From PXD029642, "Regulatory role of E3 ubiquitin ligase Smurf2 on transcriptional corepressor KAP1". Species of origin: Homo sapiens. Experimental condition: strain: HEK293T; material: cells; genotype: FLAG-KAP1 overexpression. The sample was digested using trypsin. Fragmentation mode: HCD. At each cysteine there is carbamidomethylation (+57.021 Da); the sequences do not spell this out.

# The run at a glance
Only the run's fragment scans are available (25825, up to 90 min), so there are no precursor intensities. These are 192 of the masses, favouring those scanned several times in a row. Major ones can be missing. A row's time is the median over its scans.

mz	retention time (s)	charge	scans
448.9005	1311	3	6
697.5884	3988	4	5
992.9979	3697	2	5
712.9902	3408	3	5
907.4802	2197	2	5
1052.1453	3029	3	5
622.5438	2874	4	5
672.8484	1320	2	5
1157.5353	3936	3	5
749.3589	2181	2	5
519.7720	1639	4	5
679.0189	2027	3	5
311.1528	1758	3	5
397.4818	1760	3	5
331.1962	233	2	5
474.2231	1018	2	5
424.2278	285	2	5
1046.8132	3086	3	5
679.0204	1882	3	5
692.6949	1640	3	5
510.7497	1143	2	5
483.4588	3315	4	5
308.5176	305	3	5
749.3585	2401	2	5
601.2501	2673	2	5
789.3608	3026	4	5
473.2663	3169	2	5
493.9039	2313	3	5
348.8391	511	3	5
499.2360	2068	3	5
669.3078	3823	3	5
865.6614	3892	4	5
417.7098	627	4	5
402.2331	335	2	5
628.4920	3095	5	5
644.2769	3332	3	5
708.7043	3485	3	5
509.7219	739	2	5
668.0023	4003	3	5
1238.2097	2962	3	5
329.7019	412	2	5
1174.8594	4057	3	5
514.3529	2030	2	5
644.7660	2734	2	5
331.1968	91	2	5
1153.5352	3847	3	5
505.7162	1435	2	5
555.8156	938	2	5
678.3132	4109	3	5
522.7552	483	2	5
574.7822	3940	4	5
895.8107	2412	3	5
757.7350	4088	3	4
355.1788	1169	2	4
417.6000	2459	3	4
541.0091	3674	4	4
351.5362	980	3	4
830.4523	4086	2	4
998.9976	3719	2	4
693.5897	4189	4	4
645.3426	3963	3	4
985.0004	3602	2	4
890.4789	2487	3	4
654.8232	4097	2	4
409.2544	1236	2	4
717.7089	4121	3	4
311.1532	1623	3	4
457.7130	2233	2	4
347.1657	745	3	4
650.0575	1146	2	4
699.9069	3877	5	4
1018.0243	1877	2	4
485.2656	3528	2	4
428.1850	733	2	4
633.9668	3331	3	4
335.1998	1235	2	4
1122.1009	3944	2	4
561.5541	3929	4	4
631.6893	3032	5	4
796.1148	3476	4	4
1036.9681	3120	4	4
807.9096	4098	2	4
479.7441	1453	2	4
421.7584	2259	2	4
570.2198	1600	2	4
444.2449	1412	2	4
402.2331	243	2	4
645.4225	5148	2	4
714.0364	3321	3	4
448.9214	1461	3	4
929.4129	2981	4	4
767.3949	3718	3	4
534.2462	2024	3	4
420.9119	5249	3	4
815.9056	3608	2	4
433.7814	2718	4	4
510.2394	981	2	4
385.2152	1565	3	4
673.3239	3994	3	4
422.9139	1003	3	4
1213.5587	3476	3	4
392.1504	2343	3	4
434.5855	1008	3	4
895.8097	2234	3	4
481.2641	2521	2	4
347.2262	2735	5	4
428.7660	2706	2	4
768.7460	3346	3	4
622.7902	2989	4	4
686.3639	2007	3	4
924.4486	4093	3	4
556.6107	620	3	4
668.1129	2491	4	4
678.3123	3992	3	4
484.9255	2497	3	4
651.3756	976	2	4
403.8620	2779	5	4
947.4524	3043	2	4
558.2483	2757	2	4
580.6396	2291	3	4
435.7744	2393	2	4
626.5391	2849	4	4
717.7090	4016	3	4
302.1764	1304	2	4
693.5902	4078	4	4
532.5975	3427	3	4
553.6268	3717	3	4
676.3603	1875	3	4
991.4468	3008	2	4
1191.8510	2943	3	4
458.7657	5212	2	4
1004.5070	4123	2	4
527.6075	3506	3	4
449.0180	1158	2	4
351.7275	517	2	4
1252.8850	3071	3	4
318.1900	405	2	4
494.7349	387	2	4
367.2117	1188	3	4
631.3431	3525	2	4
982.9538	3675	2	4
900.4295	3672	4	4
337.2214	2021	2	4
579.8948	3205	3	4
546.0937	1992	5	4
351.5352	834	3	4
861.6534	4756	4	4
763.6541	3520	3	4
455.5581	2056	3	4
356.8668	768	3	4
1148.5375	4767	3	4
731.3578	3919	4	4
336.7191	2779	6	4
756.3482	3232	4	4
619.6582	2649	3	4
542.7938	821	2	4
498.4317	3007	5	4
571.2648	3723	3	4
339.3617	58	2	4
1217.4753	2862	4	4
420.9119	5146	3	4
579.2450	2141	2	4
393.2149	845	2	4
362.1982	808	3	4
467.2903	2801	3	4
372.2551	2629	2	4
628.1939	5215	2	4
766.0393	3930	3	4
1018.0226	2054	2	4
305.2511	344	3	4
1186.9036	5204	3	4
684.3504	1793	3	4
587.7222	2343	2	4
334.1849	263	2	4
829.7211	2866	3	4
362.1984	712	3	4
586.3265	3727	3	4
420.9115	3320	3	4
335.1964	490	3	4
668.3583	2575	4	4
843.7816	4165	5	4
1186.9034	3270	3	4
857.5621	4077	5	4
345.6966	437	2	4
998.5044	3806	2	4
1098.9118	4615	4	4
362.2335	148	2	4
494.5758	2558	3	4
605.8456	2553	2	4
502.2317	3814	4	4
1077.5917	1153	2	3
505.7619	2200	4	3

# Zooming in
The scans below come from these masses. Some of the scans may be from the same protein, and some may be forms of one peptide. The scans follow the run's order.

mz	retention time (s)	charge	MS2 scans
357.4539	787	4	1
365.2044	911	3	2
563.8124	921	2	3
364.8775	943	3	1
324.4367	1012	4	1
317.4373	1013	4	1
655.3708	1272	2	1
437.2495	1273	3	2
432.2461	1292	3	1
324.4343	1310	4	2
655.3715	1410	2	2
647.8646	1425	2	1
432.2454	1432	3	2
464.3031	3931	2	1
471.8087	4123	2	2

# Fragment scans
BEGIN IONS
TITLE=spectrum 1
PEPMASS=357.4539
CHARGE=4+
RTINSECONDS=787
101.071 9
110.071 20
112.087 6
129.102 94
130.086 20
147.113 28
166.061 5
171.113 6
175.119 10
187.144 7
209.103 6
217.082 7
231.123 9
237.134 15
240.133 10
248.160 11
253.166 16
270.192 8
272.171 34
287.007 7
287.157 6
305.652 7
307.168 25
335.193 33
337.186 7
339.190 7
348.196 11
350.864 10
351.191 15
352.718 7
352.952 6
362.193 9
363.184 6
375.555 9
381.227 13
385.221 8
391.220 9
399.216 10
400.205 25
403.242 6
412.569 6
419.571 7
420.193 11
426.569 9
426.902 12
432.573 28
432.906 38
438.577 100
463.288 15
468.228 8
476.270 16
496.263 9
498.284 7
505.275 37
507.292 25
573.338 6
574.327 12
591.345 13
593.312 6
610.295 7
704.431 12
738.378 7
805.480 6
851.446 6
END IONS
Annotation:
* 147.11 = y1
* 248.16 = y2
* 335.19 = y3
* 463.29 = y4
* 591.35 = y5
* 704.43 = y6
* 352.72 = y6++
* 805.48 = y7
* 403.24 = y7++
* 507.29 = y9++
* 381.23 = y10+++
* 419.57 = y11+++
* 438.58 = y12+++
* 171.11 = b2
* 362.19 = b7++
* 129.10 = y1-H2O
* 130.09 = y1-NH3
* 573.34 = y5-H2O
* 498.28 = y9-H2O++
* 352.95 = parent-H2O++++
* 476.27 = parent+++
* 101.07 = immonium Q
* 110.07 = immonium H
Plausible peptides:
1) LGDKHATLQKSTK, probability 0.99
Source protein: Transcription intermediary factor 1-beta (TRIM28, Q13263)

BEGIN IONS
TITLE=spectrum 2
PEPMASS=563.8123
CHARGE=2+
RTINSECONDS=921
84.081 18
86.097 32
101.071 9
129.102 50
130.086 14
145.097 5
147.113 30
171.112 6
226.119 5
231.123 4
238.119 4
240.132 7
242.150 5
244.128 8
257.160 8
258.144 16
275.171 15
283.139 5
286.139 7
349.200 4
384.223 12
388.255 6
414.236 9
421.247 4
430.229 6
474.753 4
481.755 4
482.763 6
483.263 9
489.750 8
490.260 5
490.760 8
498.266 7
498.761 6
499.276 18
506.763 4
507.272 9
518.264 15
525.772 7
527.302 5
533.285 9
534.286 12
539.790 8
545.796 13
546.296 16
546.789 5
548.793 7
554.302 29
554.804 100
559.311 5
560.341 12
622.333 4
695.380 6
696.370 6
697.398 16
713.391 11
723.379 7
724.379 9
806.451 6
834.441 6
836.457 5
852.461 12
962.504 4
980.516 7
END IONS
Annotation:
* 147.11 = y1
* 275.17 = y2
* 388.26 = y3
* 560.34 = y5
* 713.39 = y6
* 421.25 = y7++
* 507.27 = y9++
* 171.11 = b2
* 286.14 = b3
* 414.24 = b4
* 852.46 = b8
* 980.52 = b9
* 490.76 = b9++
* 129.10 = y1-H2O
* 130.09 = y1-NH3
* 257.16 = y2-H2O
* 695.38 = y6-H2O
* 696.37 = y6-NH3
* 498.27 = y9-H2O++
* 498.76 = y9-NH3++
* 834.44 = b8-H2O
* 962.50 = b9-H2O
* 481.76 = b9-H2O++
* 258.14 = a3
* 554.80 = parent-H2O++
* 242.15 = internal-LQ
* 244.13 = internal-DK
* 84.08 = immonium K-NH3
* 86.10 = immonium L/I
* 101.07 = immonium Q
Plausible peptides:
1) LGDKH[Oxidation]ATLQK, probability 0.60
2) other, probability 0.40
Source protein: Transcription intermediary factor 1-beta (TRIM28, Q13263), if the peptide is right

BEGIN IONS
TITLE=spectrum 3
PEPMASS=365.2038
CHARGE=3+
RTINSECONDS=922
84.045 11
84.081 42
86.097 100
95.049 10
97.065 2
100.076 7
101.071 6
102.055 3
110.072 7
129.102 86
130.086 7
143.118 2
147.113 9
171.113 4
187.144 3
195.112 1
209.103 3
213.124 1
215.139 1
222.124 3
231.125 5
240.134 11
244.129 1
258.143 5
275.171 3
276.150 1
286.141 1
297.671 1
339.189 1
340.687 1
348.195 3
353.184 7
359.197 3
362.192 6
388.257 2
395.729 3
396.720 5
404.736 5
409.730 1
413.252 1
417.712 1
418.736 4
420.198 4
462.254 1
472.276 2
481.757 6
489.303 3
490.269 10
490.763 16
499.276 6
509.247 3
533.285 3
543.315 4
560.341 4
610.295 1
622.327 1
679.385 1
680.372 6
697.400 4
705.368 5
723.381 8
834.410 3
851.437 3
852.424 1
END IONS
Against scan 1, the neutral mass is about 333.20 Da lighter. Shared peaks include scan 1's b2, b7++ and y1. Shifted by that mass, divided by the ion's charge: that scan's y5 to 258.14 (y2 here), y7 to 472.28 (y4 here), y9++ to 340.69 (y6++ here).
Annotation:
* 147.11 = y1
* 258.14 = y2
* 472.28 = y4
* 543.32 = y5
* 680.37 = y6
* 340.69 = y6++
* 404.74 = y7++
* 462.25 = y8++
* 490.76 = y9++
* 171.11 = b2
* 286.14 = b3
* 276.15 = b5++
* 622.33 = b6
* 723.38 = b7
* 362.19 = b7++
* 418.74 = b8++
* 129.10 = y1-H2O
* 130.09 = y1-NH3
* 240.13 = y2-H2O
* 395.73 = y7-H2O++
* 481.76 = y9-H2O++
* 533.29 = b5-H2O
* 705.37 = b7-H2O
* 353.18 = b7-H2O++
* 409.73 = b8-H2O++
* 143.12 = a2
* 359.20 = parent-H2O+++
* 187.14 = internal-TL-CO
* 209.10 = internal-HA
* 215.14 = internal-TL
* 244.13 = internal-DK
* 84.08 = immonium K-NH3
* 86.10 = immonium L/I
* 110.07 = immonium H
Plausible peptides:
1) LGDKHATLQ[Ammonia-loss]K, probability 0.75
2) other, probability 0.25
Source protein: Transcription intermediary factor 1-beta (TRIM28, Q13263), if the peptide is right

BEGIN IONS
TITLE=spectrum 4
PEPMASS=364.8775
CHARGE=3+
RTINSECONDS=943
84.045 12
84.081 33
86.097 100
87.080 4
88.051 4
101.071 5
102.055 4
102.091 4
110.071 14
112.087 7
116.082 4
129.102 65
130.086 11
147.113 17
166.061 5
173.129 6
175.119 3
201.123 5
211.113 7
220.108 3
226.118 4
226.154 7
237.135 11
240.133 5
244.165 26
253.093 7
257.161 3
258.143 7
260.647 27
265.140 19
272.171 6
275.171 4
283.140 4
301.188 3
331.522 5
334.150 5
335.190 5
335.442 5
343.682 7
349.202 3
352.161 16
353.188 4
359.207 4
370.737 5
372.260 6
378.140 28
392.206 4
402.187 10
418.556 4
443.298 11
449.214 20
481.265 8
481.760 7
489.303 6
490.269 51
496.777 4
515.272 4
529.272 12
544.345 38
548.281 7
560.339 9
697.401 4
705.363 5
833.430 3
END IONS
Annotation:
* 147.11 = y1
* 275.17 = y2
* 489.30 = y4
* 560.34 = y5
* 697.40 = y6
* 349.20 = y6++
* 490.27 = y9++
* 705.36 = b7
* 353.19 = b7++
* 129.10 = y1-H2O
* 130.09 = y1-NH3
* 257.16 = y2-H2O
* 258.14 = y2-NH3
* 481.27 = y9-H2O++
* 481.76 = y9-NH3++
* 515.27 = b5-H2O
* 240.13 = a3
* 283.14 = internal-GD[Dehydrated]K
* 84.05 = immonium Q-NH3
* 84.08 = immonium K-NH3
* 86.10 = immonium L/I
* 101.07 = immonium Q
* 110.07 = immonium H
Plausible peptides:
1) LGD[Dehydrated]KHATLQK, probability 0.85
2) other, probability 0.15
Source protein: Transcription intermediary factor 1-beta (TRIM28, Q13263)

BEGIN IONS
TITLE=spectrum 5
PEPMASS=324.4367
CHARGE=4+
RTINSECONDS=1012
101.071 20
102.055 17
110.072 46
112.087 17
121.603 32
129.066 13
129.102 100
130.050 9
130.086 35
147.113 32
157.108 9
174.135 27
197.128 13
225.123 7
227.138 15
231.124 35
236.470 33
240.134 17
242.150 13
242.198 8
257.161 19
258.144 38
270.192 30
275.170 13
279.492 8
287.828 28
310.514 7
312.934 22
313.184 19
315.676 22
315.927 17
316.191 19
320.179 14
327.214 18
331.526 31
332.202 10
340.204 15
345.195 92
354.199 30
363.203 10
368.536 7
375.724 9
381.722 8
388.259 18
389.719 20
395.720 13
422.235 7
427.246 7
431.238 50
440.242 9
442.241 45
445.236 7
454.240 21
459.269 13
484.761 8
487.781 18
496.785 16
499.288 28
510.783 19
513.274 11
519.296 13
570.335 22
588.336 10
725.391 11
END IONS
Compared with scan 4, this peptide measures about 202.11 Da heavier. Shared peaks include scan 4's y1 and y2. Shifted by that mass, divided by the ion's charge: that scan's b7++ to 454.24 (b8++ here).
Annotation:
* 147.11 = y1
* 275.17 = y2
* 388.26 = y3
* 588.34 = y5
* 725.39 = y6
* 363.20 = y6++
* 427.25 = y7++
* 484.76 = y8++
* 513.27 = y9++
* 270.19 = b2
* 327.21 = b3
* 442.24 = b4
* 570.34 = b5
* 354.20 = b6++
* 236.47 = b6+++
* 389.72 = b7++
* 454.24 = b8++
* 510.78 = b9++
* 129.10 = y1-H2O
* 130.09 = y1-NH3
* 257.16 = y2-H2O
* 258.14 = y2-NH3
* 499.29 = y4-H2O
* 345.20 = b6-H2O++
* 445.24 = b8-H2O++
* 242.20 = a2
* 320.18 = parent-NH3++++
* 242.15 = internal-LQ
* 101.07 = immonium Q
* 110.07 = immonium H
* 112.09 = immonium R-NH3
Plausible peptides:
1) RLGDKHAT[Formyl]LQK, probability 0.90
Source protein: Transcription intermediary factor 1-beta (TRIM28, Q13263)

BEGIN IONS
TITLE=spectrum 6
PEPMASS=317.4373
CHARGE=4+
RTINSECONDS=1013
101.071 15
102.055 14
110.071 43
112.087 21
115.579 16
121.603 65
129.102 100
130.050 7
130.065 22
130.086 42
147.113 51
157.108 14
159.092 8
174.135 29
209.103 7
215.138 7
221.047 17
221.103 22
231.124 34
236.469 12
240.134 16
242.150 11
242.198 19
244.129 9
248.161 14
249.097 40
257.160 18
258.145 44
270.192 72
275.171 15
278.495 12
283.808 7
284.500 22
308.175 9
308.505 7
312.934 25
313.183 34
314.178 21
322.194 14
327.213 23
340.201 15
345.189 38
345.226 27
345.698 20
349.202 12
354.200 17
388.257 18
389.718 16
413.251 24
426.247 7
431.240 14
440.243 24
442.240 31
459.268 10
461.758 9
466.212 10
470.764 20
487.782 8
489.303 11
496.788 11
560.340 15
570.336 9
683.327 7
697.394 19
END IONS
Against scan 5, the neutral mass is about 28.00 Da lighter. Recurring here: that scan's b4, b5, b6++, b6+++, b7++, y1, y2 and y3. Shifted by that mass, divided by the ion's charge: scan 5's b8++ to 440.24, b9++ to 496.79, y5 to 560.34, y6 to 697.39, y6++ to 349.20.
Annotation:
* 147.11 = y1
* 275.17 = y2
* 388.26 = y3
* 489.30 = y4
* 560.34 = y5
* 697.39 = y6
* 349.20 = y6++
* 413.25 = y7++
* 470.76 = y8++
* 314.18 = y8+++
* 270.19 = b2
* 327.21 = b3
* 442.24 = b4
* 570.34 = b5
* 354.20 = b6++
* 236.47 = b6+++
* 389.72 = b7++
* 440.24 = b8++
* 496.79 = b9++
* 129.10 = y1-H2O
* 130.09 = y1-NH3
* 257.16 = y2-H2O
* 258.15 = y2-NH3
* 340.20 = y6-H2O++
* 461.76 = y8-H2O++
* 431.24 = b8-H2O++
* 487.78 = b9-H2O++
* 242.20 = a2
* 312.93 = parent-H2O++++
* 313.18 = parent-NH3++++
* 209.10 = internal-HA
* 215.14 = internal-TL
* 242.15 = internal-LQ
* 244.13 = internal-DK
* 101.07 = immonium Q
* 110.07 = immonium H
* 112.09 = immonium R-NH3
Plausible peptides:
1) RLGDKHATLQK, probability 0.99
Source protein: Transcription intermediary factor 1-beta (TRIM28, Q13263)

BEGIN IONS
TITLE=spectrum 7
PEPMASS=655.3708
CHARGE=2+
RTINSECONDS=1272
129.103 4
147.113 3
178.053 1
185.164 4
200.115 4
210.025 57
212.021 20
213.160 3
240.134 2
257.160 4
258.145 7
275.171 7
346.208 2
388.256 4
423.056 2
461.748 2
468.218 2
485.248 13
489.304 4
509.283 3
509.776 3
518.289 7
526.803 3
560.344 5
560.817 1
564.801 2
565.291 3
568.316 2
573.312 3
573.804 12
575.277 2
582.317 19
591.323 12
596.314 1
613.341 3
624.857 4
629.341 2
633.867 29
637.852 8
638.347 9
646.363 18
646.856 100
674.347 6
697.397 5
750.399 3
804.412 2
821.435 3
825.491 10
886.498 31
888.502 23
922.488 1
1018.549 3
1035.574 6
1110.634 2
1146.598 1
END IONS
Compared with scan 6, this peptide measures about 43.01 Da heavier. The peaks in common include scan 6's y1, y2, y3, y4, y5 and y6. Moved by the same mass, divided by the ion's charge: that scan's b4 to 485.25, b5 to 613.34, b8++ to 461.75, b9++ to 518.29.
Annotation:
* 147.11 = y1
* 275.17 = y2
* 388.26 = y3
* 489.30 = y4
* 560.34 = y5
* 697.40 = y6
* 825.49 = y7
* 1110.63 = y10
* 200.12 = b1
* 485.25 = b4
* 613.34 = b5
* 750.40 = b6
* 821.44 = b7
* 922.49 = b8
* 461.75 = b8++
* 1035.57 = b9
* 518.29 = b9++
* 582.32 = b10++
* 129.10 = y1-H2O
* 257.16 = y2-H2O
* 258.15 = y2-NH3
* 468.22 = b4-NH3
* 596.31 = b5-NH3
* 804.41 = b7-NH3
* 1018.55 = b9-NH3
* 509.28 = b9-H2O++
* 509.78 = b9-NH3++
* 1146.60 = b10-NH3
* 573.31 = b10-H2O++
* 573.80 = b10-NH3++
* 646.36 = parent-H2O++
* 646.86 = parent-NH3++
Plausible peptides:
1) [Carbamyl]-RLGDKHATLQK, probability 0.90
Source protein: Transcription intermediary factor 1-beta (TRIM28, Q13263)

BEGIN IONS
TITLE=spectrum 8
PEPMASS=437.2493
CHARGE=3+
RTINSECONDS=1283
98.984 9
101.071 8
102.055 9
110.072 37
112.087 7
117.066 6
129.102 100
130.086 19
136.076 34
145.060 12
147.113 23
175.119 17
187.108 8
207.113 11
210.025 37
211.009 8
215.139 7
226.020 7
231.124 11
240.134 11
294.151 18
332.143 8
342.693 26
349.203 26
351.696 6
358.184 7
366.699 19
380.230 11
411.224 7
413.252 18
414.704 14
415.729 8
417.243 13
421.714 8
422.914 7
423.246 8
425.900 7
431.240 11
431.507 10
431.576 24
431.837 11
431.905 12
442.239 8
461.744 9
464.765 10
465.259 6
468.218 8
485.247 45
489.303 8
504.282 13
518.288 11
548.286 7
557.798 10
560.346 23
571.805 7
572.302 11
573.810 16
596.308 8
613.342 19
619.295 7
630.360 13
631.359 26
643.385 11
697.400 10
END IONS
Same neutral mass as scan 7, at another charge and at about the same time. The peaks in common include that scan's b4, b5, b8++, b9++, y1, y4, y5 and y6.
Annotation:
* 147.11 = y1
* 489.30 = y4
* 560.35 = y5
* 697.40 = y6
* 349.20 = y6++
* 413.25 = y7++
* 485.25 = b4
* 613.34 = b5
* 411.22 = b7++
* 461.74 = b8++
* 518.29 = b9++
* 129.10 = y1-H2O
* 130.09 = y1-NH3
* 468.22 = b4-NH3
* 366.70 = b6-H2O++
* 573.81 = b10-NH3++
* 431.58 = parent-NH3+++
* 101.07 = immonium Q
* 110.07 = immonium H
* 112.09 = immonium R-NH3
Plausible peptides:
1) [Carbamyl]-RLGDKHATLQK, probability 0.75
2) RLGDK[Carbamyl]HATLQK, probability 0.05
3) other, probability 0.20
Source protein: Transcription intermediary factor 1-beta (TRIM28, Q13263), if the peptide is right

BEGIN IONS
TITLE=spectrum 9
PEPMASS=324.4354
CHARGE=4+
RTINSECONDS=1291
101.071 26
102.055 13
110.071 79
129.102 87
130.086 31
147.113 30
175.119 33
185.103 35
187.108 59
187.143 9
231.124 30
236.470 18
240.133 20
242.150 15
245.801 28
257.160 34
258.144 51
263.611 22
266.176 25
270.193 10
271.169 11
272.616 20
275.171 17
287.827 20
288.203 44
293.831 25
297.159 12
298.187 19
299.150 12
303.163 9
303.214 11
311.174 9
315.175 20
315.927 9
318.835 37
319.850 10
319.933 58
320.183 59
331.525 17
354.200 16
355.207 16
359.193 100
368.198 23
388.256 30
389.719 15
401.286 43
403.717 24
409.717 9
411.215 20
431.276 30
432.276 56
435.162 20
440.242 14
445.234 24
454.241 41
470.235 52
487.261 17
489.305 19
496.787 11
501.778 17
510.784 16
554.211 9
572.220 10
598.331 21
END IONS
Same precursor as scan 5, but 5 min later. A modification may sit on another residue here, which would move the fragments between the two sites. The peaks in common include that scan's b8++, b9++, y1, y2 and y3.
Annotation:
* 147.11 = y1
* 275.17 = y2
* 388.26 = y3
* 489.31 = y4
* 185.10 = b1
* 298.19 = b2
* 355.21 = b3
* 470.24 = b4
* 598.33 = b5
* 368.20 = b6++
* 245.80 = b6+++
* 403.72 = b7++
* 454.24 = b8++
* 303.16 = b8+++
* 510.78 = b9++
* 129.10 = y1-H2O
* 130.09 = y1-NH3
* 257.16 = y2-H2O
* 258.14 = y2-NH3
* 359.19 = b6-H2O++
* 445.23 = b8-H2O++
* 501.78 = b9-H2O++
* 270.19 = a2
* 319.93 = parent-H2O++++
* 320.18 = parent-NH3++++
* 242.15 = internal-LQ
* 101.07 = immonium Q
* 110.07 = immonium H
Plausible peptides:
1) [Formyl]-RLGDKHATLQK, probability 0.65
2) other, probability 0.35
Source protein: Transcription intermediary factor 1-beta (TRIM28, Q13263), if the peptide is right

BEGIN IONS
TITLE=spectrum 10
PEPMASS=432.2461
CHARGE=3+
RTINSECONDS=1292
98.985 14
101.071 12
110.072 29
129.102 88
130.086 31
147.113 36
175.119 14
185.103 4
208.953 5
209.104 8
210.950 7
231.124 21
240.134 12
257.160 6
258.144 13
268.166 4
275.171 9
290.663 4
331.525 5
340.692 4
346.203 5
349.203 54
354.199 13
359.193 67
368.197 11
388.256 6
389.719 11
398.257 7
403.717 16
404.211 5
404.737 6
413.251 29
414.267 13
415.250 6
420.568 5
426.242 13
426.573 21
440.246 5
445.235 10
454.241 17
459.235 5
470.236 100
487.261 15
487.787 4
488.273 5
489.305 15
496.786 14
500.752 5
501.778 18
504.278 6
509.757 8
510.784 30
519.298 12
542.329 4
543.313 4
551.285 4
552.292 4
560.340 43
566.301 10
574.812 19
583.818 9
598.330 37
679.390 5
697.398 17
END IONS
Same neutral mass as scan 5, in a different charge state, but 5 min later. A modification may sit on another residue here, which would move the fragments between the two sites. Recurring here: that scan's b8++, b9++, y1, y2 and y3.
Annotation:
* 147.11 = y1
* 275.17 = y2
* 388.26 = y3
* 489.31 = y4
* 560.34 = y5
* 697.40 = y6
* 349.20 = y6++
* 413.25 = y7++
* 185.10 = b1
* 470.24 = b4
* 598.33 = b5
* 368.20 = b6++
* 403.72 = b7++
* 454.24 = b8++
* 510.78 = b9++
* 574.81 = b10++
* 129.10 = y1-H2O
* 130.09 = y1-NH3
* 257.16 = y2-H2O
* 258.14 = y2-NH3
* 542.33 = y5-H2O
* 543.31 = y5-NH3
* 679.39 = y6-H2O
* 340.69 = y6-NH3++
* 404.74 = y7-NH3++
* 290.66 = b5-H2O++
* 359.19 = b6-H2O++
* 445.24 = b8-H2O++
* 501.78 = b9-H2O++
* 566.30 = b10-NH3++
* 426.24 = parent-H2O+++
* 426.57 = parent-NH3+++
* 209.10 = internal-HA
* 101.07 = immonium Q
* 110.07 = immonium H
Plausible peptides:
1) [Formyl]-RLGDKHATLQK, probability 0.90
Source protein: Transcription intermediary factor 1-beta (TRIM28, Q13263)

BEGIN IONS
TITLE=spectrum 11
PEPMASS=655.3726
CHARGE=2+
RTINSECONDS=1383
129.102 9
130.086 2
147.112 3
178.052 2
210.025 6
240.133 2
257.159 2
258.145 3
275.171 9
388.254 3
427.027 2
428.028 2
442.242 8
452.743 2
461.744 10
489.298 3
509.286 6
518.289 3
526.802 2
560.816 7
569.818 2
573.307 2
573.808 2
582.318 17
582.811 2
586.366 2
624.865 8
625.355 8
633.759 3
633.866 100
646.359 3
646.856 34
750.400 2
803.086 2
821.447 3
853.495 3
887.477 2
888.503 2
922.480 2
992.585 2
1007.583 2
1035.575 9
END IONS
Same precursor as scan 7, but 2 min later. A modification may sit on another residue here, which would move the fragments between the two sites. Recurring here: scan 7's b8++, b9, b9++, b10++, y1, y2, y3 and y4.
Annotation:
* 147.11 = y1
* 275.17 = y2
* 388.25 = y3
* 489.30 = y4
* 442.24 = b4
* 750.40 = b6
* 821.45 = b7
* 922.48 = b8
* 461.74 = b8++
* 1035.58 = b9
* 518.29 = b9++
* 582.32 = b10++
* 129.10 = y1-H2O
* 130.09 = y1-NH3
* 257.16 = y2-H2O
* 258.15 = y2-NH3
* 452.74 = b8-H2O++
* 509.29 = b9-H2O++
* 573.31 = b10-H2O++
* 573.81 = b10-NH3++
* 646.36 = parent-H2O++
* 646.86 = parent-NH3++
Plausible peptides:
1) RLGDK[Carbamyl]HATLQK, probability 0.75
2) [Carbamyl]-RLGDKHATLQK, probability 0.05
3) other, probability 0.20
Source protein: Transcription intermediary factor 1-beta (TRIM28, Q13263)

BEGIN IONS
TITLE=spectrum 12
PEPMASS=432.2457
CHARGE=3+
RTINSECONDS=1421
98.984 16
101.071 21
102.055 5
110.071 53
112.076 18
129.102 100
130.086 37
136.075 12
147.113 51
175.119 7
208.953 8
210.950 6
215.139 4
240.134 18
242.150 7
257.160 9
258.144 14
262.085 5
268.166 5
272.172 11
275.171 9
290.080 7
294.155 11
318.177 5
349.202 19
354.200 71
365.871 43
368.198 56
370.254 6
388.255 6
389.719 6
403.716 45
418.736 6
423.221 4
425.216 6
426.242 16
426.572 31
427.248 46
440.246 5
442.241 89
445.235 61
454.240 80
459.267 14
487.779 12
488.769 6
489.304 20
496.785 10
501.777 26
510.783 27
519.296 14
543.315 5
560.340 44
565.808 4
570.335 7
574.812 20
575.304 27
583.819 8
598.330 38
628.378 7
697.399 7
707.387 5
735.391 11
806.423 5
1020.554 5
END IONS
Same precursor as scan 10, but 2 min later. A modification may sit on another residue here, which would move the fragments between the two sites. Shared peaks include that scan's b10++, y1, y2, y3, y4, y5, y6 and y6++.
Annotation:
* 147.11 = y1
* 275.17 = y2
* 388.26 = y3
* 489.30 = y4
* 560.34 = y5
* 697.40 = y6
* 349.20 = y6++
* 427.25 = y7++
* 442.24 = b4
* 598.33 = b5
* 735.39 = b6
* 368.20 = b6++
* 806.42 = b7
* 403.72 = b7++
* 454.24 = b8++
* 1020.55 = b9
* 510.78 = b9++
* 574.81 = b10++
* 129.10 = y1-H2O
* 130.09 = y1-NH3
* 257.16 = y2-H2O
* 258.14 = y2-NH3
* 543.32 = y5-NH3
* 418.74 = y7-NH3++
* 425.22 = b4-NH3
* 445.24 = b8-H2O++
* 501.78 = b9-H2O++
* 565.81 = b10-H2O++
* 570.34 = a5
* 426.24 = parent-H2O+++
* 426.57 = parent-NH3+++
* 215.14 = internal-TL
* 242.15 = internal-LQ
* 294.16 = internal-K[Formyl]H
* 101.07 = immonium Q
* 110.07 = immonium H
Plausible peptides:
1) RLGDK[Formyl]HATLQK, probability 0.90
Source protein: Transcription intermediary factor 1-beta (TRIM28, Q13263)

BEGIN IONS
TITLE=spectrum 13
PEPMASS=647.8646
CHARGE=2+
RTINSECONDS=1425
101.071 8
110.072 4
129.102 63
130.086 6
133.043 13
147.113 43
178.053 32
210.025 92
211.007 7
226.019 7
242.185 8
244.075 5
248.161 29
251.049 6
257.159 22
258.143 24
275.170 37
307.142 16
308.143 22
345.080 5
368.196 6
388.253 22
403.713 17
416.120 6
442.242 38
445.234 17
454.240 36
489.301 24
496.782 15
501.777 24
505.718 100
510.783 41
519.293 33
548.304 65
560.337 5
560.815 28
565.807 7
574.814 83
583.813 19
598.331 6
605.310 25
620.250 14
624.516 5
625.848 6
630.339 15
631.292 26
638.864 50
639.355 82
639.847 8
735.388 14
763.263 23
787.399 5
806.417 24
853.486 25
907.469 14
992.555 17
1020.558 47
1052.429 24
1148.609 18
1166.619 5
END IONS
Same neutral mass as scan 12, at another charge and at about the same time. The peaks in common include that scan's b9, b9++, b10++, y1, y2, y3, y4 and y5.
Annotation:
* 147.11 = y1
* 275.17 = y2
* 388.25 = y3
* 489.30 = y4
* 560.34 = y5
* 853.49 = y7
* 442.24 = b4
* 598.33 = b5
* 735.39 = b6
* 368.20 = b6++
* 806.42 = b7
* 403.71 = b7++
* 907.47 = b8
* 454.24 = b8++
* 1020.56 = b9
* 510.78 = b9++
* 1148.61 = b10
* 574.81 = b10++
* 129.10 = y1-H2O
* 130.09 = y1-NH3
* 257.16 = y2-H2O
* 258.14 = y2-NH3
* 560.82 = y10-H2O++
* 445.23 = b8-H2O++
* 501.78 = b9-H2O++
* 565.81 = b10-H2O++
* 992.56 = a9
* 638.86 = parent-H2O++
* 639.36 = parent-NH3++
* 101.07 = immonium Q
* 110.07 = immonium H
Plausible peptides:
1) RLGDK[Formyl]HATLQK, probability 0.90
Source protein: Transcription intermediary factor 1-beta (TRIM28, Q13263)

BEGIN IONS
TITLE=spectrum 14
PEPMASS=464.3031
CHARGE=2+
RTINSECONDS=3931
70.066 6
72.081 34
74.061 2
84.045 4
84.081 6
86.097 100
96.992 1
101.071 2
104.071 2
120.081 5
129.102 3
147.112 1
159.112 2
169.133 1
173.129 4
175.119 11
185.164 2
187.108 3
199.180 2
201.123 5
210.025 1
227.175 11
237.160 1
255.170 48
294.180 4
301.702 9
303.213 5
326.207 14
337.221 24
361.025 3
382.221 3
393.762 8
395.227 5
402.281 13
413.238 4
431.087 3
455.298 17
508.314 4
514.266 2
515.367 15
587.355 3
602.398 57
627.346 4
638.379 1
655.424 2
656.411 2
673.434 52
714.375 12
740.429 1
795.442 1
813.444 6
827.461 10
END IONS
Annotation:
* 175.12 = y1
* 303.21 = y2
* 402.28 = y3
* 515.37 = y4
* 602.40 = y5
* 301.70 = y5++
* 673.43 = y6
* 337.22 = y6++
* 393.76 = y7++
* 255.17 = b2
* 326.21 = b3
* 413.24 = b4
* 655.42 = y6-H2O
* 656.41 = y6-NH3
* 237.16 = b2-H2O
* 395.23 = b4-H2O
* 508.31 = b5-H2O
* 227.18 = a2
* 455.30 = parent-H2O++
* 173.13 = internal-SL-CO
* 201.12 = internal-SL
* 72.08 = immonium V
* 84.08 = immonium K-NH3
* 86.10 = immonium L/I
Plausible peptides:
1) [Formyl]-LLASLVKR, probability 0.85
2) other, probability 0.15
Source protein: Transcription intermediary factor 1-beta (TRIM28, Q13263)

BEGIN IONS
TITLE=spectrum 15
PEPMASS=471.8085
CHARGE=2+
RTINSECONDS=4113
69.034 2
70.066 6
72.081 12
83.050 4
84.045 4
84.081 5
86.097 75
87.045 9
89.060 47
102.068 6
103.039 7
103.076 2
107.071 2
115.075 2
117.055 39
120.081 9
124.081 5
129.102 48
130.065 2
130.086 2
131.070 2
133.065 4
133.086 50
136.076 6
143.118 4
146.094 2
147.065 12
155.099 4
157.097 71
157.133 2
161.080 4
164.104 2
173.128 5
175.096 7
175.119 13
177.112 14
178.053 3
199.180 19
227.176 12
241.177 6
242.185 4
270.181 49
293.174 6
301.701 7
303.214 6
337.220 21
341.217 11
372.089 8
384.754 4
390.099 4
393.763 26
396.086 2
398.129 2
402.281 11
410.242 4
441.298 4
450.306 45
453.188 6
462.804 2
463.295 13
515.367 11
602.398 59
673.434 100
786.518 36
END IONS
Relative to scan 14, this peptide measures about 15.01 Da heavier. The peaks in common include that scan's y2, y3, y4, y5, y5++, y6, y6++ and y7++. Moved by the same mass: that scan's b2 to 270.18, b3 to 341.22.
Annotation:
* 175.12 = y1
* 303.21 = y2
* 402.28 = y3
* 515.37 = y4
* 602.40 = y5
* 301.70 = y5++
* 673.43 = y6
* 337.22 = y6++
* 786.52 = y7
* 393.76 = y7++
* 157.10 = b1
* 270.18 = b2
* 341.22 = b3
* 384.75 = b7++
* 410.24 = b4-H2O
* 129.10 = a1
* 242.19 = a2
* 462.80 = parent-H2O++
* 463.30 = parent-NH3++
* 72.08 = immonium V
* 84.08 = immonium K-NH3
* 86.10 = immonium L/I
Plausible peptides:
1) [Carbamyl]-LLASLVKR, probability 0.85
2) other, probability 0.15
Source protein: Transcription intermediary factor 1-beta (TRIM28, Q13263)

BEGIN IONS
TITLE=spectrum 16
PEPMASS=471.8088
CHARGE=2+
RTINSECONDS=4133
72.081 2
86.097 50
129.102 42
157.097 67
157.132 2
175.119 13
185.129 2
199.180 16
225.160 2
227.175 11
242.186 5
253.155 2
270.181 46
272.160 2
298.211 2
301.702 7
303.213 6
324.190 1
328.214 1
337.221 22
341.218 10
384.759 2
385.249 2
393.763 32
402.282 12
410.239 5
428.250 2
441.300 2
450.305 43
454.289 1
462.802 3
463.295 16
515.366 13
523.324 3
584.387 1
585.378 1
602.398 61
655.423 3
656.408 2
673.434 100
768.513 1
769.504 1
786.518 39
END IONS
Same precursor as scan 15 and at about the same time. The peaks in common include scan 15's y3, y4, y5, y5++, y6, y6++, y7 and y7++.
Annotation:
* 175.12 = y1
* 303.21 = y2
* 402.28 = y3
* 515.37 = y4
* 602.40 = y5
* 301.70 = y5++
* 673.43 = y6
* 337.22 = y6++
* 786.52 = y7
* 393.76 = y7++
* 157.10 = b1
* 270.18 = b2
* 341.22 = b3
* 428.25 = b4
* 584.39 = y5-H2O
* 655.42 = y6-H2O
* 656.41 = y6-NH3
* 328.21 = y6-H2O++
* 410.24 = b4-H2O
* 523.32 = b5-H2O
* 129.10 = a1
* 242.19 = a2
* 462.80 = parent-H2O++
* 463.30 = parent-NH3++
* 157.13 = internal-LA-CO
* 185.13 = internal-LA
* 272.16 = internal-LAS
* 72.08 = immonium V
* 86.10 = immonium L/I
Plausible peptides:
1) [Carbamyl]-LLASLVKR, probability 0.85
2) other, probability 0.15
Source protein: Transcription intermediary factor 1-beta (TRIM28, Q13263)

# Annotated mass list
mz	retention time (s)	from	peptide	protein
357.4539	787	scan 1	LGDKHATLQKSTK	TRIM28
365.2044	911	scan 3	LGDKHATLQ[Ammonia-loss]K (uncertain)	TRIM28, if the peptide is right
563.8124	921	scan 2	LGDKH[Oxidation]ATLQK (uncertain)	TRIM28, if the peptide is right
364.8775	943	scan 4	LGD[Dehydrated]KHATLQK	TRIM28
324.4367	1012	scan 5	RLGDKHAT[Formyl]LQK	TRIM28
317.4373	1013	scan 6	RLGDKHATLQK	TRIM28
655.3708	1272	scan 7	[Carbamyl]-RLGDKHATLQK	TRIM28
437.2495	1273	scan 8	[Carbamyl]-RLGDKHATLQK (uncertain)	TRIM28, if the peptide is right
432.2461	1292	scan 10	[Formyl]-RLGDKHATLQK	TRIM28
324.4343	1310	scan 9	[Formyl]-RLGDKHATLQK (uncertain)	TRIM28, if the peptide is right
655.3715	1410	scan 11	RLGDK[Carbamyl]HATLQK (site uncertain)	TRIM28
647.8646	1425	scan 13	RLGDK[Formyl]HATLQK	TRIM28
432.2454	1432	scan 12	RLGDK[Formyl]HATLQK	TRIM28
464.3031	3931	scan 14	[Formyl]-LLASLVKR	TRIM28
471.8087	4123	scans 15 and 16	[Carbamyl]-LLASLVKR	TRIM28

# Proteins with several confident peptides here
- Scans 1, 4, 5, 6, 7, 10, 11, 12, 13, 14, 15 and 16: 4 peptides of Transcription intermediary factor 1-beta (TRIM28, Q13263). These scans cover residues 255-275 of its 835 residues. Scans 2, 3, 8 and 9 may belong here too.